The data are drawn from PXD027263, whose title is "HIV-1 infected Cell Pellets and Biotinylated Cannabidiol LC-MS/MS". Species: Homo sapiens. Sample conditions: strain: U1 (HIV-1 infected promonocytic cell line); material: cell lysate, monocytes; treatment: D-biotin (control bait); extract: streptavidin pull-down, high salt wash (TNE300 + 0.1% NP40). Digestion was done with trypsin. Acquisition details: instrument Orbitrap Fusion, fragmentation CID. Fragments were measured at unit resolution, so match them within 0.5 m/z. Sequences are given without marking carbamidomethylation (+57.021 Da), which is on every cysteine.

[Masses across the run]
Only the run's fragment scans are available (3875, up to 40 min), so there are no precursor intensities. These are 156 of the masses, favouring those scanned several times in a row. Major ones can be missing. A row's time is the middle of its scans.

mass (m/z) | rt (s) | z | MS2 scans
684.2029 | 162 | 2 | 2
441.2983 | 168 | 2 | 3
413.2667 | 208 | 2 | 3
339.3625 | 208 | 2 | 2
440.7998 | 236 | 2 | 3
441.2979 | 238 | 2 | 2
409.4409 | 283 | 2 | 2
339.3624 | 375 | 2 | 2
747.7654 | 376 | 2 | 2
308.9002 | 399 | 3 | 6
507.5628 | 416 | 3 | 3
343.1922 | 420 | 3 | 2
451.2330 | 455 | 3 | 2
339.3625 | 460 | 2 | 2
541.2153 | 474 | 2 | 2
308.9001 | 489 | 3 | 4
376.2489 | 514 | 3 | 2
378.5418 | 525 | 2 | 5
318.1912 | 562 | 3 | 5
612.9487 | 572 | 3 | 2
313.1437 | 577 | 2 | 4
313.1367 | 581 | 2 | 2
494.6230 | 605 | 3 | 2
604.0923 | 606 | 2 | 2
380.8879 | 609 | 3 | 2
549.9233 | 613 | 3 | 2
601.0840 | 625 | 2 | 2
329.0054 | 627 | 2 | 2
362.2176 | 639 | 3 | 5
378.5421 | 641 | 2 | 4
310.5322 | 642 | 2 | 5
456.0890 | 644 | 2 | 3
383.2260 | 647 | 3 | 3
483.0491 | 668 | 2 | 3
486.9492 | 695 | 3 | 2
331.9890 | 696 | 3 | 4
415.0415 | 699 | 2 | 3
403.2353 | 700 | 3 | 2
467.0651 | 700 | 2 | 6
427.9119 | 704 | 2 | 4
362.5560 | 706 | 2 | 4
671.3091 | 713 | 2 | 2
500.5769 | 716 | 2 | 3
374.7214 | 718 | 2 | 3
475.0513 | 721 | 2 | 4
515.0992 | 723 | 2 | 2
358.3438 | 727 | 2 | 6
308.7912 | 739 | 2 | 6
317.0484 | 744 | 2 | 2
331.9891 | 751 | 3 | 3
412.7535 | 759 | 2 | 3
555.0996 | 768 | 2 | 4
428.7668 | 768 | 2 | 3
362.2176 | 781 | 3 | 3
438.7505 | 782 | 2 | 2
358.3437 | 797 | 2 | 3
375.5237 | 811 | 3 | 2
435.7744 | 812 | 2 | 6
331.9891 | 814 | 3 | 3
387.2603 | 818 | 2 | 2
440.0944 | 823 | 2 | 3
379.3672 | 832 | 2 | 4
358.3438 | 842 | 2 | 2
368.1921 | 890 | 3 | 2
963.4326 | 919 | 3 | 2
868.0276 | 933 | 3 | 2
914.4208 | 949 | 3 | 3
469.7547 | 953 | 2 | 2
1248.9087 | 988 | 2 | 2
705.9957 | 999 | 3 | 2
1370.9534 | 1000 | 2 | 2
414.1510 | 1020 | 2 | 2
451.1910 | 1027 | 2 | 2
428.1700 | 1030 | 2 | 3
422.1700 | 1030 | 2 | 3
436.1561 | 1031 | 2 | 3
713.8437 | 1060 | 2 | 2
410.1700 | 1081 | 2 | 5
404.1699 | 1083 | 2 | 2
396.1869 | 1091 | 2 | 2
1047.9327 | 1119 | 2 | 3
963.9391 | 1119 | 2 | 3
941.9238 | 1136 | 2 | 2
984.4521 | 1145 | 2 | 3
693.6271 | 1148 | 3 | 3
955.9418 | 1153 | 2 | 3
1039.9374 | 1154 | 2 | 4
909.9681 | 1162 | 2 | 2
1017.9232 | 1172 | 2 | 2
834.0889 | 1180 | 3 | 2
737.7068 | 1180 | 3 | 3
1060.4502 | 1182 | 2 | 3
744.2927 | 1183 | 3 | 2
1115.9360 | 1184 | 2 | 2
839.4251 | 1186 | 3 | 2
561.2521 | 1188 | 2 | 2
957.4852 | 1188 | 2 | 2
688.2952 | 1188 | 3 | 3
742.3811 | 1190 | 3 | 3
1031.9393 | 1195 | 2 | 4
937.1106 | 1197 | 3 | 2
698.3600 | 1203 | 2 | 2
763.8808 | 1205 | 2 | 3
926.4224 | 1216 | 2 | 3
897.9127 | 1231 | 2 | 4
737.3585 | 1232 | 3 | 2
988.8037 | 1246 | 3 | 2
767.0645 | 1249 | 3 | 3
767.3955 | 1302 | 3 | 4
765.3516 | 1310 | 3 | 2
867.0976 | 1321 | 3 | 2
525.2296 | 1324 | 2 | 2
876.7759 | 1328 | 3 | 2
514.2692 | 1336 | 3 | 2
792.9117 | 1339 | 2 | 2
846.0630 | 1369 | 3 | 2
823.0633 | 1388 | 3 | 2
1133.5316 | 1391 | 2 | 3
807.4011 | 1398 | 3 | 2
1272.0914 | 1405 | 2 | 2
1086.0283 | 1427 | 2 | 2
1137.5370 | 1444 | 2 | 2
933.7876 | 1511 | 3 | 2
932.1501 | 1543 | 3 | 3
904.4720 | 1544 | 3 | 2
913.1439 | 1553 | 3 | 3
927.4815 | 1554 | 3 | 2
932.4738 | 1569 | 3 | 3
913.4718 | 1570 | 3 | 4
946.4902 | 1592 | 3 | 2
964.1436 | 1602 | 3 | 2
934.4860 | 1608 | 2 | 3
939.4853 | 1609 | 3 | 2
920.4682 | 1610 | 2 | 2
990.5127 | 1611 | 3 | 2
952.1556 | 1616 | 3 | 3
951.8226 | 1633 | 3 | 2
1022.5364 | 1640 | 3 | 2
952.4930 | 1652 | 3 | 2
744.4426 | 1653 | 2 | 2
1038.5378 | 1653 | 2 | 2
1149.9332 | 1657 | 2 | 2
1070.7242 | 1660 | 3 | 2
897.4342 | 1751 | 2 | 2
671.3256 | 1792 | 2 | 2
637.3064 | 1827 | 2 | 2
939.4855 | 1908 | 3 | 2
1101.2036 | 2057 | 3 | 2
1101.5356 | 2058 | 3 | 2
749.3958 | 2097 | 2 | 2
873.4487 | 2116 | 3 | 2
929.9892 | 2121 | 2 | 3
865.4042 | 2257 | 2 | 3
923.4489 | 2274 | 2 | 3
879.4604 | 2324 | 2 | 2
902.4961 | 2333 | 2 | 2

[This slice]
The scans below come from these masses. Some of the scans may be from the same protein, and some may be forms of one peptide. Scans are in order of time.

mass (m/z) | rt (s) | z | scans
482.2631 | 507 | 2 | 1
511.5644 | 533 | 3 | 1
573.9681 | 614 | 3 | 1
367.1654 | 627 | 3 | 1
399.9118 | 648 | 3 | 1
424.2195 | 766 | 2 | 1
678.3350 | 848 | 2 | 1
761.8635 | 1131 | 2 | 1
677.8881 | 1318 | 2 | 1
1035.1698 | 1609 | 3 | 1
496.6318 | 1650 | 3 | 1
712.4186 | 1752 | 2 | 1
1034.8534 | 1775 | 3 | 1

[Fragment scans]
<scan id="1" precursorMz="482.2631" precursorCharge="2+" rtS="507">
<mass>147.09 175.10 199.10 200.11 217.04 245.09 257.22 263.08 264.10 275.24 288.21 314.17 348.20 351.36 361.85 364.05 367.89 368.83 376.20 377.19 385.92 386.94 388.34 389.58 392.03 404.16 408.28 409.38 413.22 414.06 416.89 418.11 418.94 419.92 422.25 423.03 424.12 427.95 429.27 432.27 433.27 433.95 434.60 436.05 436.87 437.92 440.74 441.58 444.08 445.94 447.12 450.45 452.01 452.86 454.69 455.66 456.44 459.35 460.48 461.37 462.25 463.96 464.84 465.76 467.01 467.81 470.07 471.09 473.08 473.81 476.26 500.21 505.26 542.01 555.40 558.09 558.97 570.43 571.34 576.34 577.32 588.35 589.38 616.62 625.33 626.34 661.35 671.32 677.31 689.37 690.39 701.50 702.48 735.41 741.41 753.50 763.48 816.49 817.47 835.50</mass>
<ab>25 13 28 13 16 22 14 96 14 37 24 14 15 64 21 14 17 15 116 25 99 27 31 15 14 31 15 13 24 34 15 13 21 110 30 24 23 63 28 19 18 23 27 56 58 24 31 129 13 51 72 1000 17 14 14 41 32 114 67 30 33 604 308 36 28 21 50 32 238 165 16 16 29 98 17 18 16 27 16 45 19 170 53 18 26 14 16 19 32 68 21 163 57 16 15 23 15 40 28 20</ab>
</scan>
Putative IDs:
1. M(ox)DIEALKK 0.99
From: Large ribosomal subunit protein uL1 (RPL10A, P62906)
Peak assignments: 147.09 [y1]; 275.24 [y2]; 388.34 [y3]; 459.35 [y4]; 588.35 [y5]; 701.50 [y6]; 816.49 [y7]; 263.08 [b2]; 376.20 [b3]; 505.26 [b4]; 576.34 [b5]; 689.37 [b6]; 817.47 [b7]; 570.43 [y5-H2O]; 245.09 [b2-H2O]; 473.08 [parent-H2O(2+)]; 377.19 [b3 isotope]; 577.32 [b5 isotope]; 589.38 [y5 isotope]; 690.39 [b6 isotope]; 702.48 [y6 isotope]

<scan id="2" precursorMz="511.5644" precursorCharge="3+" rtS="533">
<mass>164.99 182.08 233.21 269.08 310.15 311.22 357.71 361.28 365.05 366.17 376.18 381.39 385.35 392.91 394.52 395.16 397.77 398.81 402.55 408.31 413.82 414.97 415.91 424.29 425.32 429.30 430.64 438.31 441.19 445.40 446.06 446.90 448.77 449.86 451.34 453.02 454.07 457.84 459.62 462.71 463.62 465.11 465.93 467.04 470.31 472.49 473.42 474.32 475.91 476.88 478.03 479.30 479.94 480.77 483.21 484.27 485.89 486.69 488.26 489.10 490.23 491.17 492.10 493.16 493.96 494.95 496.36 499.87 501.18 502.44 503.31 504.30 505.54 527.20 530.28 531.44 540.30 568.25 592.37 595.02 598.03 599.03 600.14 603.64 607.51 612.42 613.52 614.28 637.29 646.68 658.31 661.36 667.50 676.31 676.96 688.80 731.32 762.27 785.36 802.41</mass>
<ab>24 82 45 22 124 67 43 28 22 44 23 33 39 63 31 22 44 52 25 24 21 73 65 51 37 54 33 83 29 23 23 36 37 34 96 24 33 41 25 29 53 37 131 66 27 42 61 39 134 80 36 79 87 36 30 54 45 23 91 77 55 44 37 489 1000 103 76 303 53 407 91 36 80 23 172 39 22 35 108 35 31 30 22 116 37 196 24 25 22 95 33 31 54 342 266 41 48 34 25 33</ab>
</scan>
Putative IDs:
1. THSQGGYGSQGYKY 0.99
From: Phenylalanine--tRNA ligase alpha subunit (FARSA, Q9Y285)
Peak assignments: 182.08 [y1]; 310.15 [y2]; 530.28 [y4]; 658.31 [y5]; 802.41 [y7]; 568.25 [b6]; 731.32 [b7]; 438.31 [b9(2+)]; 502.44 [b10(2+)]; 612.42 [b12(2+)]; 676.31 [b13(2+)]; 451.34 [b13(3+)]; 493.16 [b5-H2O or b10-H2O(2+)]; 505.54 [parent-H2O(3+)]; 531.44 [y4 isotope]

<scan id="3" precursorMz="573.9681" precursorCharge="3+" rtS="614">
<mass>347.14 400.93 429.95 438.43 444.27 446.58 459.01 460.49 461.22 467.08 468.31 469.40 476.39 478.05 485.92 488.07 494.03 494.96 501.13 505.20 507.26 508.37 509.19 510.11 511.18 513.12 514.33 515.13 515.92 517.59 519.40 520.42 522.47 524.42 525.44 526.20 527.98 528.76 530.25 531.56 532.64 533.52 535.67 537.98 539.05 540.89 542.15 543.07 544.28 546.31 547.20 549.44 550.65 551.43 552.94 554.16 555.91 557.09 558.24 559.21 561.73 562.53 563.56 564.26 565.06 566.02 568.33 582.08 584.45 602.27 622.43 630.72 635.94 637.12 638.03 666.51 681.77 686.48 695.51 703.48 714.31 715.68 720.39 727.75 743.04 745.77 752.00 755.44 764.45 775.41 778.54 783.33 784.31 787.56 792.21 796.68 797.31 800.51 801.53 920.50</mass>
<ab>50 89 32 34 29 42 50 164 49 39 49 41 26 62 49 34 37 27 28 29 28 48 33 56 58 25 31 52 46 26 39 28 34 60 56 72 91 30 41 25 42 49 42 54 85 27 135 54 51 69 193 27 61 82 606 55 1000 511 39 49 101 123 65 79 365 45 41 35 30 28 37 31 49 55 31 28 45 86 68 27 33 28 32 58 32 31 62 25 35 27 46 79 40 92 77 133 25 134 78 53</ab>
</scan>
Putative IDs:
1. HEM(ox)QIQHPTASLIAK 0.99
From: T-complex protein 1 subunit zeta (CCT6A, P40227)
Peak assignments: 444.27 [y4]; 703.48 [y7]; 800.51 [y8]; 400.93 [y8(2+)]; 542.15 [b4]; 787.56 [b14(2+)]; 460.49 [y9-H2O(2+) or b7(2+)]; 686.48 [b12-H2O(2+) or y7-NH3]; 543.07 [b4 isotope]; 801.53 [y8 isotope]

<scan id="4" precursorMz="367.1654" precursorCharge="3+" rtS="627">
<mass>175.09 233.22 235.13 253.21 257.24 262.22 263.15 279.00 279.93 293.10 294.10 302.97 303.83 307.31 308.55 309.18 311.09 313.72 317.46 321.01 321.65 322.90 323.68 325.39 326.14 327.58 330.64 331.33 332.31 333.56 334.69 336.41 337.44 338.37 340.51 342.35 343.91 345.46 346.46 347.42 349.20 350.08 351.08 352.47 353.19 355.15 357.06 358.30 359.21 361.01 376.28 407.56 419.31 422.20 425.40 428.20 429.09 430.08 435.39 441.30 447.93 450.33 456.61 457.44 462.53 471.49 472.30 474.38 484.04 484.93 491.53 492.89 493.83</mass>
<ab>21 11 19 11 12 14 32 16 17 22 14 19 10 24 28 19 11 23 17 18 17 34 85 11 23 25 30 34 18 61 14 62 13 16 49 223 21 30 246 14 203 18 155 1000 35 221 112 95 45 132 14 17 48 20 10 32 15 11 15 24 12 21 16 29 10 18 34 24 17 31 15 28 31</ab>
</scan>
Putative IDs:
1. SSSM(ox)ADRSSR 0.90
From: BAG family molecular chaperone regulator 2 (BAG2, O95816)
Peak assignments: 349.20 [y3]; 346.46 [y6(2+)]; 350.08 [y3 isotope]

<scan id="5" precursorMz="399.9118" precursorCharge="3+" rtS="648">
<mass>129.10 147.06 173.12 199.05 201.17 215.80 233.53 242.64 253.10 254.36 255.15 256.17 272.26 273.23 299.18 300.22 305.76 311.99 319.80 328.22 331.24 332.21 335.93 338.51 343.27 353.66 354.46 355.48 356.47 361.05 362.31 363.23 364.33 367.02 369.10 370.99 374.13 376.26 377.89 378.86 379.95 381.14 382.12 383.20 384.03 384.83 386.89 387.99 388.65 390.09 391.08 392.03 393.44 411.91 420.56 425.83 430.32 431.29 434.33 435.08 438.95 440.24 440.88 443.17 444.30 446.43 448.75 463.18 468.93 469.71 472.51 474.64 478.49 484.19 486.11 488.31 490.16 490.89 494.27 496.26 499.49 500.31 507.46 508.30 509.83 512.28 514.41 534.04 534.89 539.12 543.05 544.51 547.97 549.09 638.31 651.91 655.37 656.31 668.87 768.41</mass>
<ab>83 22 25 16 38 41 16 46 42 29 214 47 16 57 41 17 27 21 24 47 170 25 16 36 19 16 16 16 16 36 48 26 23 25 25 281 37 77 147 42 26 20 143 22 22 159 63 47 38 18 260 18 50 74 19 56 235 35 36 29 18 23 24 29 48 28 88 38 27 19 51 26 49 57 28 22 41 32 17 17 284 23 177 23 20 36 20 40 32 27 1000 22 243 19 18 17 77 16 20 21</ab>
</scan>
Putative IDs:
1. LSKDPNIVIAK 0.99
From: Protein disulfide-isomerase A3 (PDIA3, P30101)
Peak assignments: 147.06 [y1]; 331.24 [y3]; 430.32 [y4]; 377.89 [y7(2+)]; 499.49 [y9(2+)]; 543.05 [y10(2+)]; 444.30 [b4]; 655.37 [b6]; 768.41 [b7]; 384.83 [b7(2+)]; 129.10 [y1-H2O]; 431.29 [y4 isotope]; 656.31 [b6 isotope]

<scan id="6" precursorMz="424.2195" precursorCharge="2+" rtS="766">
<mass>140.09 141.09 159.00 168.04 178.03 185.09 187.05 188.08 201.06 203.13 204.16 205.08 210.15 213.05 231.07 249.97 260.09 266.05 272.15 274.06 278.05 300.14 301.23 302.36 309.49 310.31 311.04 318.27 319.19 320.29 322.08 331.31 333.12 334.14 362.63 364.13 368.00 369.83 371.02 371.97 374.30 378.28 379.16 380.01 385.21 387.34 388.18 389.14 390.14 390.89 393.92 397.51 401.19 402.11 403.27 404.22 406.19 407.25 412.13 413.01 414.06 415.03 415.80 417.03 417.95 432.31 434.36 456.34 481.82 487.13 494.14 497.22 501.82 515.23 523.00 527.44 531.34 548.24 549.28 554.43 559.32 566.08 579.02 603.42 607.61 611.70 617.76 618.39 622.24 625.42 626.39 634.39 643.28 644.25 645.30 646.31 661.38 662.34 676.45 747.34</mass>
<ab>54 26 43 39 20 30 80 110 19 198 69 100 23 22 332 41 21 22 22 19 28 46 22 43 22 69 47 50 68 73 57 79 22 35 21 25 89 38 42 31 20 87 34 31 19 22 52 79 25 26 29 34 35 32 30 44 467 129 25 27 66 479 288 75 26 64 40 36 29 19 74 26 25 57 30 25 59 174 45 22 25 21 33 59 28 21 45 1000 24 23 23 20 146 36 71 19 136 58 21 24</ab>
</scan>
Putative IDs:
1. ADINTKW 0.99
From: Large ribosomal subunit protein eL14 (RPL14, P50914)
Peak assignments: 205.08 [y1]; 333.12 [y2]; 548.24 [y4]; 661.38 [y5]; 300.14 [b3]; 515.23 [b5]; 643.28 [b6]; 188.08 [y1-NH3]; 497.22 [b5-H2O]; 272.15 [a3]; 415.03 [parent-H2O(2+)]; 549.28 [y4 isotope]; 662.34 [y5 isotope]

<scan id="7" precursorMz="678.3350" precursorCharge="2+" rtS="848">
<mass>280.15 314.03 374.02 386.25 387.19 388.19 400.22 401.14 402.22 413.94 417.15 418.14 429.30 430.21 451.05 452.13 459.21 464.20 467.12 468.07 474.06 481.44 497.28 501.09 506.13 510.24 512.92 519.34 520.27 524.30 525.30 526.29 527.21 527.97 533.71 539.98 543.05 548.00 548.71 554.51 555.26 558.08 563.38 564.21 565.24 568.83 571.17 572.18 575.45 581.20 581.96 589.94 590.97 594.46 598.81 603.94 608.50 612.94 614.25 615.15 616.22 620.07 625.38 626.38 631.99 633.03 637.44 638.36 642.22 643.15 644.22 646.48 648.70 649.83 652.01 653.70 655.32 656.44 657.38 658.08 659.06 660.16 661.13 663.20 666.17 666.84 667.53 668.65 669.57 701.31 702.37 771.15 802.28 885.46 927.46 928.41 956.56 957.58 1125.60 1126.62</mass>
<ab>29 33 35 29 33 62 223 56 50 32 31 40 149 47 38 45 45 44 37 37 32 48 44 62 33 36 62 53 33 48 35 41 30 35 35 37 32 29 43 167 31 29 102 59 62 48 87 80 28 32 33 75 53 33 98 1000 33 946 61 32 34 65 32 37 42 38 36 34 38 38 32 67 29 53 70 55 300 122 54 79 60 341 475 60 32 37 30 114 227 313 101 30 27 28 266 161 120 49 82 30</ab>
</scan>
Putative IDs:
1. RGADPGM(ox)PEPTVL 0.99
From: Mitochondrial import receptor subunit TOM7 homolog (TOMM7, Q9P0U1)
Peak assignments: 429.30 [y4]; 655.32 [y6]; 956.56 [y9]; 400.22 [b4]; 497.28 [b5]; 701.31 [b7]; 927.46 [b9]; 1125.60 [b11]; 563.38 [b11(2+)]; 612.94 [b12(2+)]; 637.44 [y6-H2O]; 603.94 [b12-H2O(2+)]; 669.57 [parent-H2O(2+)]; 401.14 [b4 isotope]; 430.21 [y4 isotope]; 656.44 [y6 isotope]; 702.37 [b7 isotope]; 928.41 [b9 isotope]; 957.58 [y9 isotope]; 1126.62 [b11 isotope]

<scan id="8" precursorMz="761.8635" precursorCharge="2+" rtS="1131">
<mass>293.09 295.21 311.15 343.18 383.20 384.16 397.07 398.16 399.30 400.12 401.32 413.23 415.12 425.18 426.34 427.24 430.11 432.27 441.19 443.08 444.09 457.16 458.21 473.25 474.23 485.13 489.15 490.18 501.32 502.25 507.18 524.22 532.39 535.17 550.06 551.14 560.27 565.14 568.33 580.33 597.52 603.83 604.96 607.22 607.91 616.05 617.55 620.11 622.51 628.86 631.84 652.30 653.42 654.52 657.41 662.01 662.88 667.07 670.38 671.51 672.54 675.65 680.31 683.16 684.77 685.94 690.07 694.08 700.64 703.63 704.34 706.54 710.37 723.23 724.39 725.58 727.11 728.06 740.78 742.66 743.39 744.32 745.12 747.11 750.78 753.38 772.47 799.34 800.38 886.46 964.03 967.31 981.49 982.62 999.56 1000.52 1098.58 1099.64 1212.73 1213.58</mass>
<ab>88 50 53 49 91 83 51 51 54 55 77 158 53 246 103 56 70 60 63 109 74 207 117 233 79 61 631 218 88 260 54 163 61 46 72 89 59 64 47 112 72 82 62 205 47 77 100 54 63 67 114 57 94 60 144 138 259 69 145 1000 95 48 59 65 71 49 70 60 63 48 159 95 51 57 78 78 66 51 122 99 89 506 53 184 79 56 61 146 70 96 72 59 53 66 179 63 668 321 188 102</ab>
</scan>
Putative IDs:
1. FAHTNVESLVNEY 0.99
From: Protein disulfide-isomerase A3 (PDIA3, P30101)
Peak assignments: 311.15 [y2]; 425.18 [y3]; 524.22 [y4]; 724.39 [y6]; 457.16 [b4]; 670.38 [b6]; 799.34 [b7]; 886.46 [b8]; 999.56 [b9]; 1098.58 [b10]; 1212.73 [b11]; 671.51 [b12(2+)]; 293.09 [y2-H2O]; 507.18 [y4-NH3]; 652.30 [b6-H2O]; 981.49 [b9-H2O]; 800.38 [b7 isotope]; 1000.52 [b9 isotope]; 1099.64 [b10 isotope]; 1213.58 [b11 isotope]

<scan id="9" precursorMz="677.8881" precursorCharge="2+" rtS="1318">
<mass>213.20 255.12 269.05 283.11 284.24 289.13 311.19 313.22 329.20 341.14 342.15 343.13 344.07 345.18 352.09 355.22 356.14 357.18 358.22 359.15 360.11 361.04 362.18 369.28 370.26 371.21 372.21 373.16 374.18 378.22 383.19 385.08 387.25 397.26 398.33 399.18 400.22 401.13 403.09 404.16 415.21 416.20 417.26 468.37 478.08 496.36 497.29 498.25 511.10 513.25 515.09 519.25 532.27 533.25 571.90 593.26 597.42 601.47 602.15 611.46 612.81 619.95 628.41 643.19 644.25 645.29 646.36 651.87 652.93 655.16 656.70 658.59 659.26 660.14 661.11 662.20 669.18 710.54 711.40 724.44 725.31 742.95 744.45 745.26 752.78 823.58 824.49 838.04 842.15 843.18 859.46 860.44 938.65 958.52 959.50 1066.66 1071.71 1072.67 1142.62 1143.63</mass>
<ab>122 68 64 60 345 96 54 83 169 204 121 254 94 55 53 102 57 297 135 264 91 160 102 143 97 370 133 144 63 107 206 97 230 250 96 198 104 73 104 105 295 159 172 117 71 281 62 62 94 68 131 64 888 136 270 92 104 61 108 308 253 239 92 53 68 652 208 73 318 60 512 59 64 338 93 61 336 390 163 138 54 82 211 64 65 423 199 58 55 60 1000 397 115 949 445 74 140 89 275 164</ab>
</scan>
Putative IDs:
1. LVAIVDVIDQNR 0.99
From: Large ribosomal subunit protein eL14 (RPL14, P50914)
Peak assignments: 289.13 [y2]; 417.26 [y3]; 532.27 [y4]; 645.29 [y5]; 744.45 [y6]; 859.46 [y7]; 958.52 [y8]; 1071.71 [y9]; 1142.62 [y10]; 571.90 [y10(2+)]; 213.20 [b2]; 284.24 [b3]; 397.26 [b4]; 496.36 [b5]; 611.46 [b6]; 710.54 [b7]; 823.58 [b8]; 938.65 [b9]; 1066.66 [b10]; 369.28 [a4]; 468.37 [a5]; 669.18 [parent-H2O(2+)]; 398.33 [b4 isotope]; 497.29 [b5 isotope]; 533.25 [y4 isotope]; 646.36 [y5 isotope]; 711.40 [b7 isotope]; 745.26 [y6 isotope]; 824.49 [b8 isotope]; 860.44 [y7 isotope]; 959.50 [y8 isotope]; 1072.67 [y9 isotope]; 1143.63 [y10 isotope]

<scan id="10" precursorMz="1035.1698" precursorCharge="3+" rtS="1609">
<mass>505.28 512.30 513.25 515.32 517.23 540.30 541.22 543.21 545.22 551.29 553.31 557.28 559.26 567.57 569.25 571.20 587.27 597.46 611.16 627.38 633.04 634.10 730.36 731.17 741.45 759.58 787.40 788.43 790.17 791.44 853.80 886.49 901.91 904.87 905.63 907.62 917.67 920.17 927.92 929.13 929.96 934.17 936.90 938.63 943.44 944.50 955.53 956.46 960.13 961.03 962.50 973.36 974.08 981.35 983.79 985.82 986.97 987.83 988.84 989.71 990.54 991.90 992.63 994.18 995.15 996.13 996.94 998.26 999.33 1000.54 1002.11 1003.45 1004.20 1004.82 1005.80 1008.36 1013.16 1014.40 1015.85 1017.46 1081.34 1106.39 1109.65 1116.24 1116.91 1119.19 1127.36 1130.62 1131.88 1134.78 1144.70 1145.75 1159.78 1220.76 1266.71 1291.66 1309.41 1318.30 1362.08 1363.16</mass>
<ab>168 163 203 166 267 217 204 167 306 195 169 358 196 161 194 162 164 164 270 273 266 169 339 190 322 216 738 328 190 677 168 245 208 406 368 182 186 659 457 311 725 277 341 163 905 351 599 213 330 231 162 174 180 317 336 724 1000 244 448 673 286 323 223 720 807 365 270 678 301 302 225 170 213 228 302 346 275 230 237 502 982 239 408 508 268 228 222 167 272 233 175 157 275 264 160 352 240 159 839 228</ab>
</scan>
Putative IDs:
1. IQDLTGLDVSTAEELQVANYGVGGQYEPH 0.90
From: Prolyl 4-hydroxylase subunit alpha-1 (P4HA1, P13674)
Peak assignments: 545.22 [y4]; 730.36 [y6]; 787.40 [y7]; 886.49 [y8]; 943.44 [y9]; 1106.39 [y10]; 1220.76 [y11]; 1291.66 [y12]; 981.35 [y18(2+)]; 571.20 [b5]; 741.45 [b7]; 955.53 [b9]; 1081.34 [b20(2+)]; 1109.65 [b21(2+)]; 1362.08 [b26(2+)]; 553.31 [b5-H2O]; 731.17 [y6 isotope]; 788.43 [y7 isotope]; 944.50 [y9 isotope]; 956.46 [b9 isotope]

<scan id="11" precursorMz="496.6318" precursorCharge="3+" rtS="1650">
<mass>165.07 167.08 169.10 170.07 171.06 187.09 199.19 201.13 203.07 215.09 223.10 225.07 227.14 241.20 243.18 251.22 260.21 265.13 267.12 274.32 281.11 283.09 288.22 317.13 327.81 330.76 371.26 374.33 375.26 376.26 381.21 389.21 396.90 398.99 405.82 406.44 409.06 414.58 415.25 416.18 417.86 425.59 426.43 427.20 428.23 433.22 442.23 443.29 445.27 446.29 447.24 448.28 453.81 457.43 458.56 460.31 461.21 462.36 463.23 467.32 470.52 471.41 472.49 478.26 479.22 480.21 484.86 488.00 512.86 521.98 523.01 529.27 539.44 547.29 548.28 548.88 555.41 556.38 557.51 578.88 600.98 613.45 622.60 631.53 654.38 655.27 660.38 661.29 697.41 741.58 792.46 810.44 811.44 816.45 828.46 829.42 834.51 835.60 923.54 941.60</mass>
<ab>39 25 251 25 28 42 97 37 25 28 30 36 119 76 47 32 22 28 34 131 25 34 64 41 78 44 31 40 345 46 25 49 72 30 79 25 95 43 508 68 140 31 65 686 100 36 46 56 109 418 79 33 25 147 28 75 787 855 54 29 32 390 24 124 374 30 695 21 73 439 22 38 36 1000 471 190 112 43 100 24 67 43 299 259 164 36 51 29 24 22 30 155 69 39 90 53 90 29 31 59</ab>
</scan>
Putative IDs:
1. LISQIVSSITASLR 0.99
From: Tubulin alpha-1B chain (TUBA1B, P68363) (or a close relative)
Peak assignments: 288.22 [y2]; 375.26 [y3]; 446.29 [y4]; 547.29 [y5]; 274.32 [y5(2+)]; 660.38 [y6]; 834.51 [y8]; 417.86 [y8(2+)]; 631.53 [y12(2+)]; 227.14 [b2]; 442.23 [b4]; 555.41 [b5]; 654.38 [b6]; 828.46 [b8]; 941.60 [b9]; 471.41 [b9(2+)]; 521.98 [b10(2+)]; 557.51 [b11(2+)]; 529.27 [y5-H2O]; 622.60 [y12-H2O(2+)]; 810.44 [b8-H2O]; 462.36 [b9-H2O(2+)]; 199.19 [a2]; 376.26 [y3 isotope]; 447.24 [y4 isotope]; 548.28 [y5 isotope]; 556.38 [b5 isotope]; 655.27 [b6 isotope]; 661.29 [y6 isotope]; 829.42 [b8 isotope]; 835.60 [y8 isotope]

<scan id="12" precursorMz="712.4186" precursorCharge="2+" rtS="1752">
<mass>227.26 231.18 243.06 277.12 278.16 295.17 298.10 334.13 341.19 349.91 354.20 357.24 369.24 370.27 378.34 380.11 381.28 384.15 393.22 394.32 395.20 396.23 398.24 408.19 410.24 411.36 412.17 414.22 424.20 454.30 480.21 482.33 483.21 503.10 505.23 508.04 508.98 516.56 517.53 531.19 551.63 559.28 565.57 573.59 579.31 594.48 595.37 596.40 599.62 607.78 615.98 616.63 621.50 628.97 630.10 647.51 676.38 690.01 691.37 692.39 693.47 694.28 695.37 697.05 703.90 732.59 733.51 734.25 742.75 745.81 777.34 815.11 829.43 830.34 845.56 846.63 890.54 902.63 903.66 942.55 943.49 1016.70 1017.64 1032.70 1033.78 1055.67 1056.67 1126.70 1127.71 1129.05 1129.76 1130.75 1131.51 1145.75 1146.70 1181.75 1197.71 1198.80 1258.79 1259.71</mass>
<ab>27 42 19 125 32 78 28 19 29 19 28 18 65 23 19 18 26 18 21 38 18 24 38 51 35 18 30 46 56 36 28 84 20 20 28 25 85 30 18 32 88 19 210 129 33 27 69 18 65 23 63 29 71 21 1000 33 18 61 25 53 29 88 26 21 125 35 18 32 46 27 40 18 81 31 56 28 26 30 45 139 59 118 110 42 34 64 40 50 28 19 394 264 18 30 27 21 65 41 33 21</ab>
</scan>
Putative IDs:
1. ILAAILHLGNIEF 0.99
From: Unconventional myosin-Ig (MYO1G, B0I1T2)
Peak assignments: 295.17 [y2]; 408.19 [y3]; 579.31 [y5]; 692.39 [y6]; 829.43 [y7]; 942.55 [y8]; 1055.67 [y9]; 1126.70 [y10]; 1197.71 [y11]; 227.26 [b2]; 369.24 [b4]; 482.33 [b5]; 595.37 [b6]; 732.59 [b7]; 845.56 [b8]; 902.63 [b9]; 1016.70 [b10]; 508.98 [b10(2+)]; 1129.76 [b11]; 565.57 [b11(2+)]; 1258.79 [b12]; 630.10 [b12(2+)]; 277.12 [y2-H2O]; 505.23 [y4-NH3]; 454.30 [a5]; 370.27 [b4 isotope]; 483.21 [b5 isotope]; 596.40 [b6 isotope]; 693.47 [y6 isotope]; 733.51 [b7 isotope]; 830.34 [y7 isotope]; 846.63 [b8 isotope]; 943.49 [y8 isotope]; 1056.67 [y9 isotope]; 1127.71 [y10 isotope]; 1130.75 [b11 isotope]; 1198.80 [y11 isotope]; 1259.71 [b12 isotope]

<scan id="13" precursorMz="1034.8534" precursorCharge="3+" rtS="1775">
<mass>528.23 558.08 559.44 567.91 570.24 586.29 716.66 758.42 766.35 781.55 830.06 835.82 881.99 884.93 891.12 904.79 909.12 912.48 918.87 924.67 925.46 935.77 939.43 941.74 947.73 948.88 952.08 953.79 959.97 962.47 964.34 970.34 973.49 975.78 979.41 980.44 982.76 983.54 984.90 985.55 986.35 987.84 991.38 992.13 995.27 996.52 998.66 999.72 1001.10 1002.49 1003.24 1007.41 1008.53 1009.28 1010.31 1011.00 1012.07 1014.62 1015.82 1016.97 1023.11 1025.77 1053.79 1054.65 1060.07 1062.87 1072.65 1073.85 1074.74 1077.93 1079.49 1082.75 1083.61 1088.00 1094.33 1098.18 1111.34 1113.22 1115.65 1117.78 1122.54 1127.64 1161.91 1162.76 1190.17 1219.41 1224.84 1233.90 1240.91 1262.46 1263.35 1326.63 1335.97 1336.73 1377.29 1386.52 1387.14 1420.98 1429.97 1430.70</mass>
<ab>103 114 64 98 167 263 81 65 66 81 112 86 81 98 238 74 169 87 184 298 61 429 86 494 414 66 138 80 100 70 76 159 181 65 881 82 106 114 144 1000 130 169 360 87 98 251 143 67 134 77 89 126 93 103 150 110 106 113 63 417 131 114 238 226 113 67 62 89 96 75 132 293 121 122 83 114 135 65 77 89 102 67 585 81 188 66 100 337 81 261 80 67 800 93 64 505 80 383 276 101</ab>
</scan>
Putative IDs:
1. KLADQCTGLQGFLVFHSFGGGTGSGFTSLL 0.99
From: Tubulin alpha-1B chain (TUBA1B, P68363) (or a close relative)
Peak assignments: 781.55 [y8]; 939.43 [y10]; 996.52 [y11]; 1115.65 [b10]; 766.35 [b14(2+)]; 952.08 [b17(2+)]; 1025.77 [b18(2+)]; 1082.75 [b20(2+)]; 1111.34 [b21(2+)]; 1161.91 [b22(2+)]; 1190.17 [b23(2+)]; 1233.90 [b24(2+)]; 1335.97 [b26(2+)]; 1386.52 [b27(2+)]; 1429.97 [b28(2+)]; 991.38 [b29(3+)]; 1326.63 [b26-H2O(2+)]; 1377.29 [b27-H2O(2+)]

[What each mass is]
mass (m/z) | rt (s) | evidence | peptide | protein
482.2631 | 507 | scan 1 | M(ox)DIEALKK | RPL10A
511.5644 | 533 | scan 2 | THSQGGYGSQGYKY | FARSA
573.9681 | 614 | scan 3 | HEM(ox)QIQHPTASLIAK | CCT6A
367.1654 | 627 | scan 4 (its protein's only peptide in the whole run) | SSSM(ox)ADRSSR | BAG2 (rests on one peptide)
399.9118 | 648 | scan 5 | LSKDPNIVIAK | PDIA3
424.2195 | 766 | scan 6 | ADINTKW | RPL14
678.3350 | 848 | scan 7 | RGADPGM(ox)PEPTVL | TOMM7
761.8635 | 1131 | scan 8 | FAHTNVESLVNEY | PDIA3
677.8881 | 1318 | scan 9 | LVAIVDVIDQNR | RPL14
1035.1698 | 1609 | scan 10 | IQDLTGLDVSTAEELQVANYGVGGQYEPH | P4HA1
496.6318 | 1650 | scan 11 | LISQIVSSITASLR | TUBA1B (or a close relative)
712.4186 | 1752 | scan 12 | ILAAILHLGNIEF | MYO1G
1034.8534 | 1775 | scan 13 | KLADQCTGLQGFLVFHSFGGGTGSGFTSLL | TUBA1B (or a close relative)

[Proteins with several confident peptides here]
- Scans 5 and 8: 2 peptides of Protein disulfide-isomerase A3 (PDIA3, P30101). These scans cover residues 184-196 and 423-433 of its 505 residues.
- Scans 6 and 9: 2 peptides of Large ribosomal subunit protein eL14 (RPL14, P50914). These scans cover residues 24-35 and 80-86 of its 215 residues.
- Scans 11 and 13: 2 peptides of Tubulin alpha-1B chain (TUBA1B, P68363). These scans cover residues 124-153 and 230-243 of its 451 residues. Each could also come from a close relative.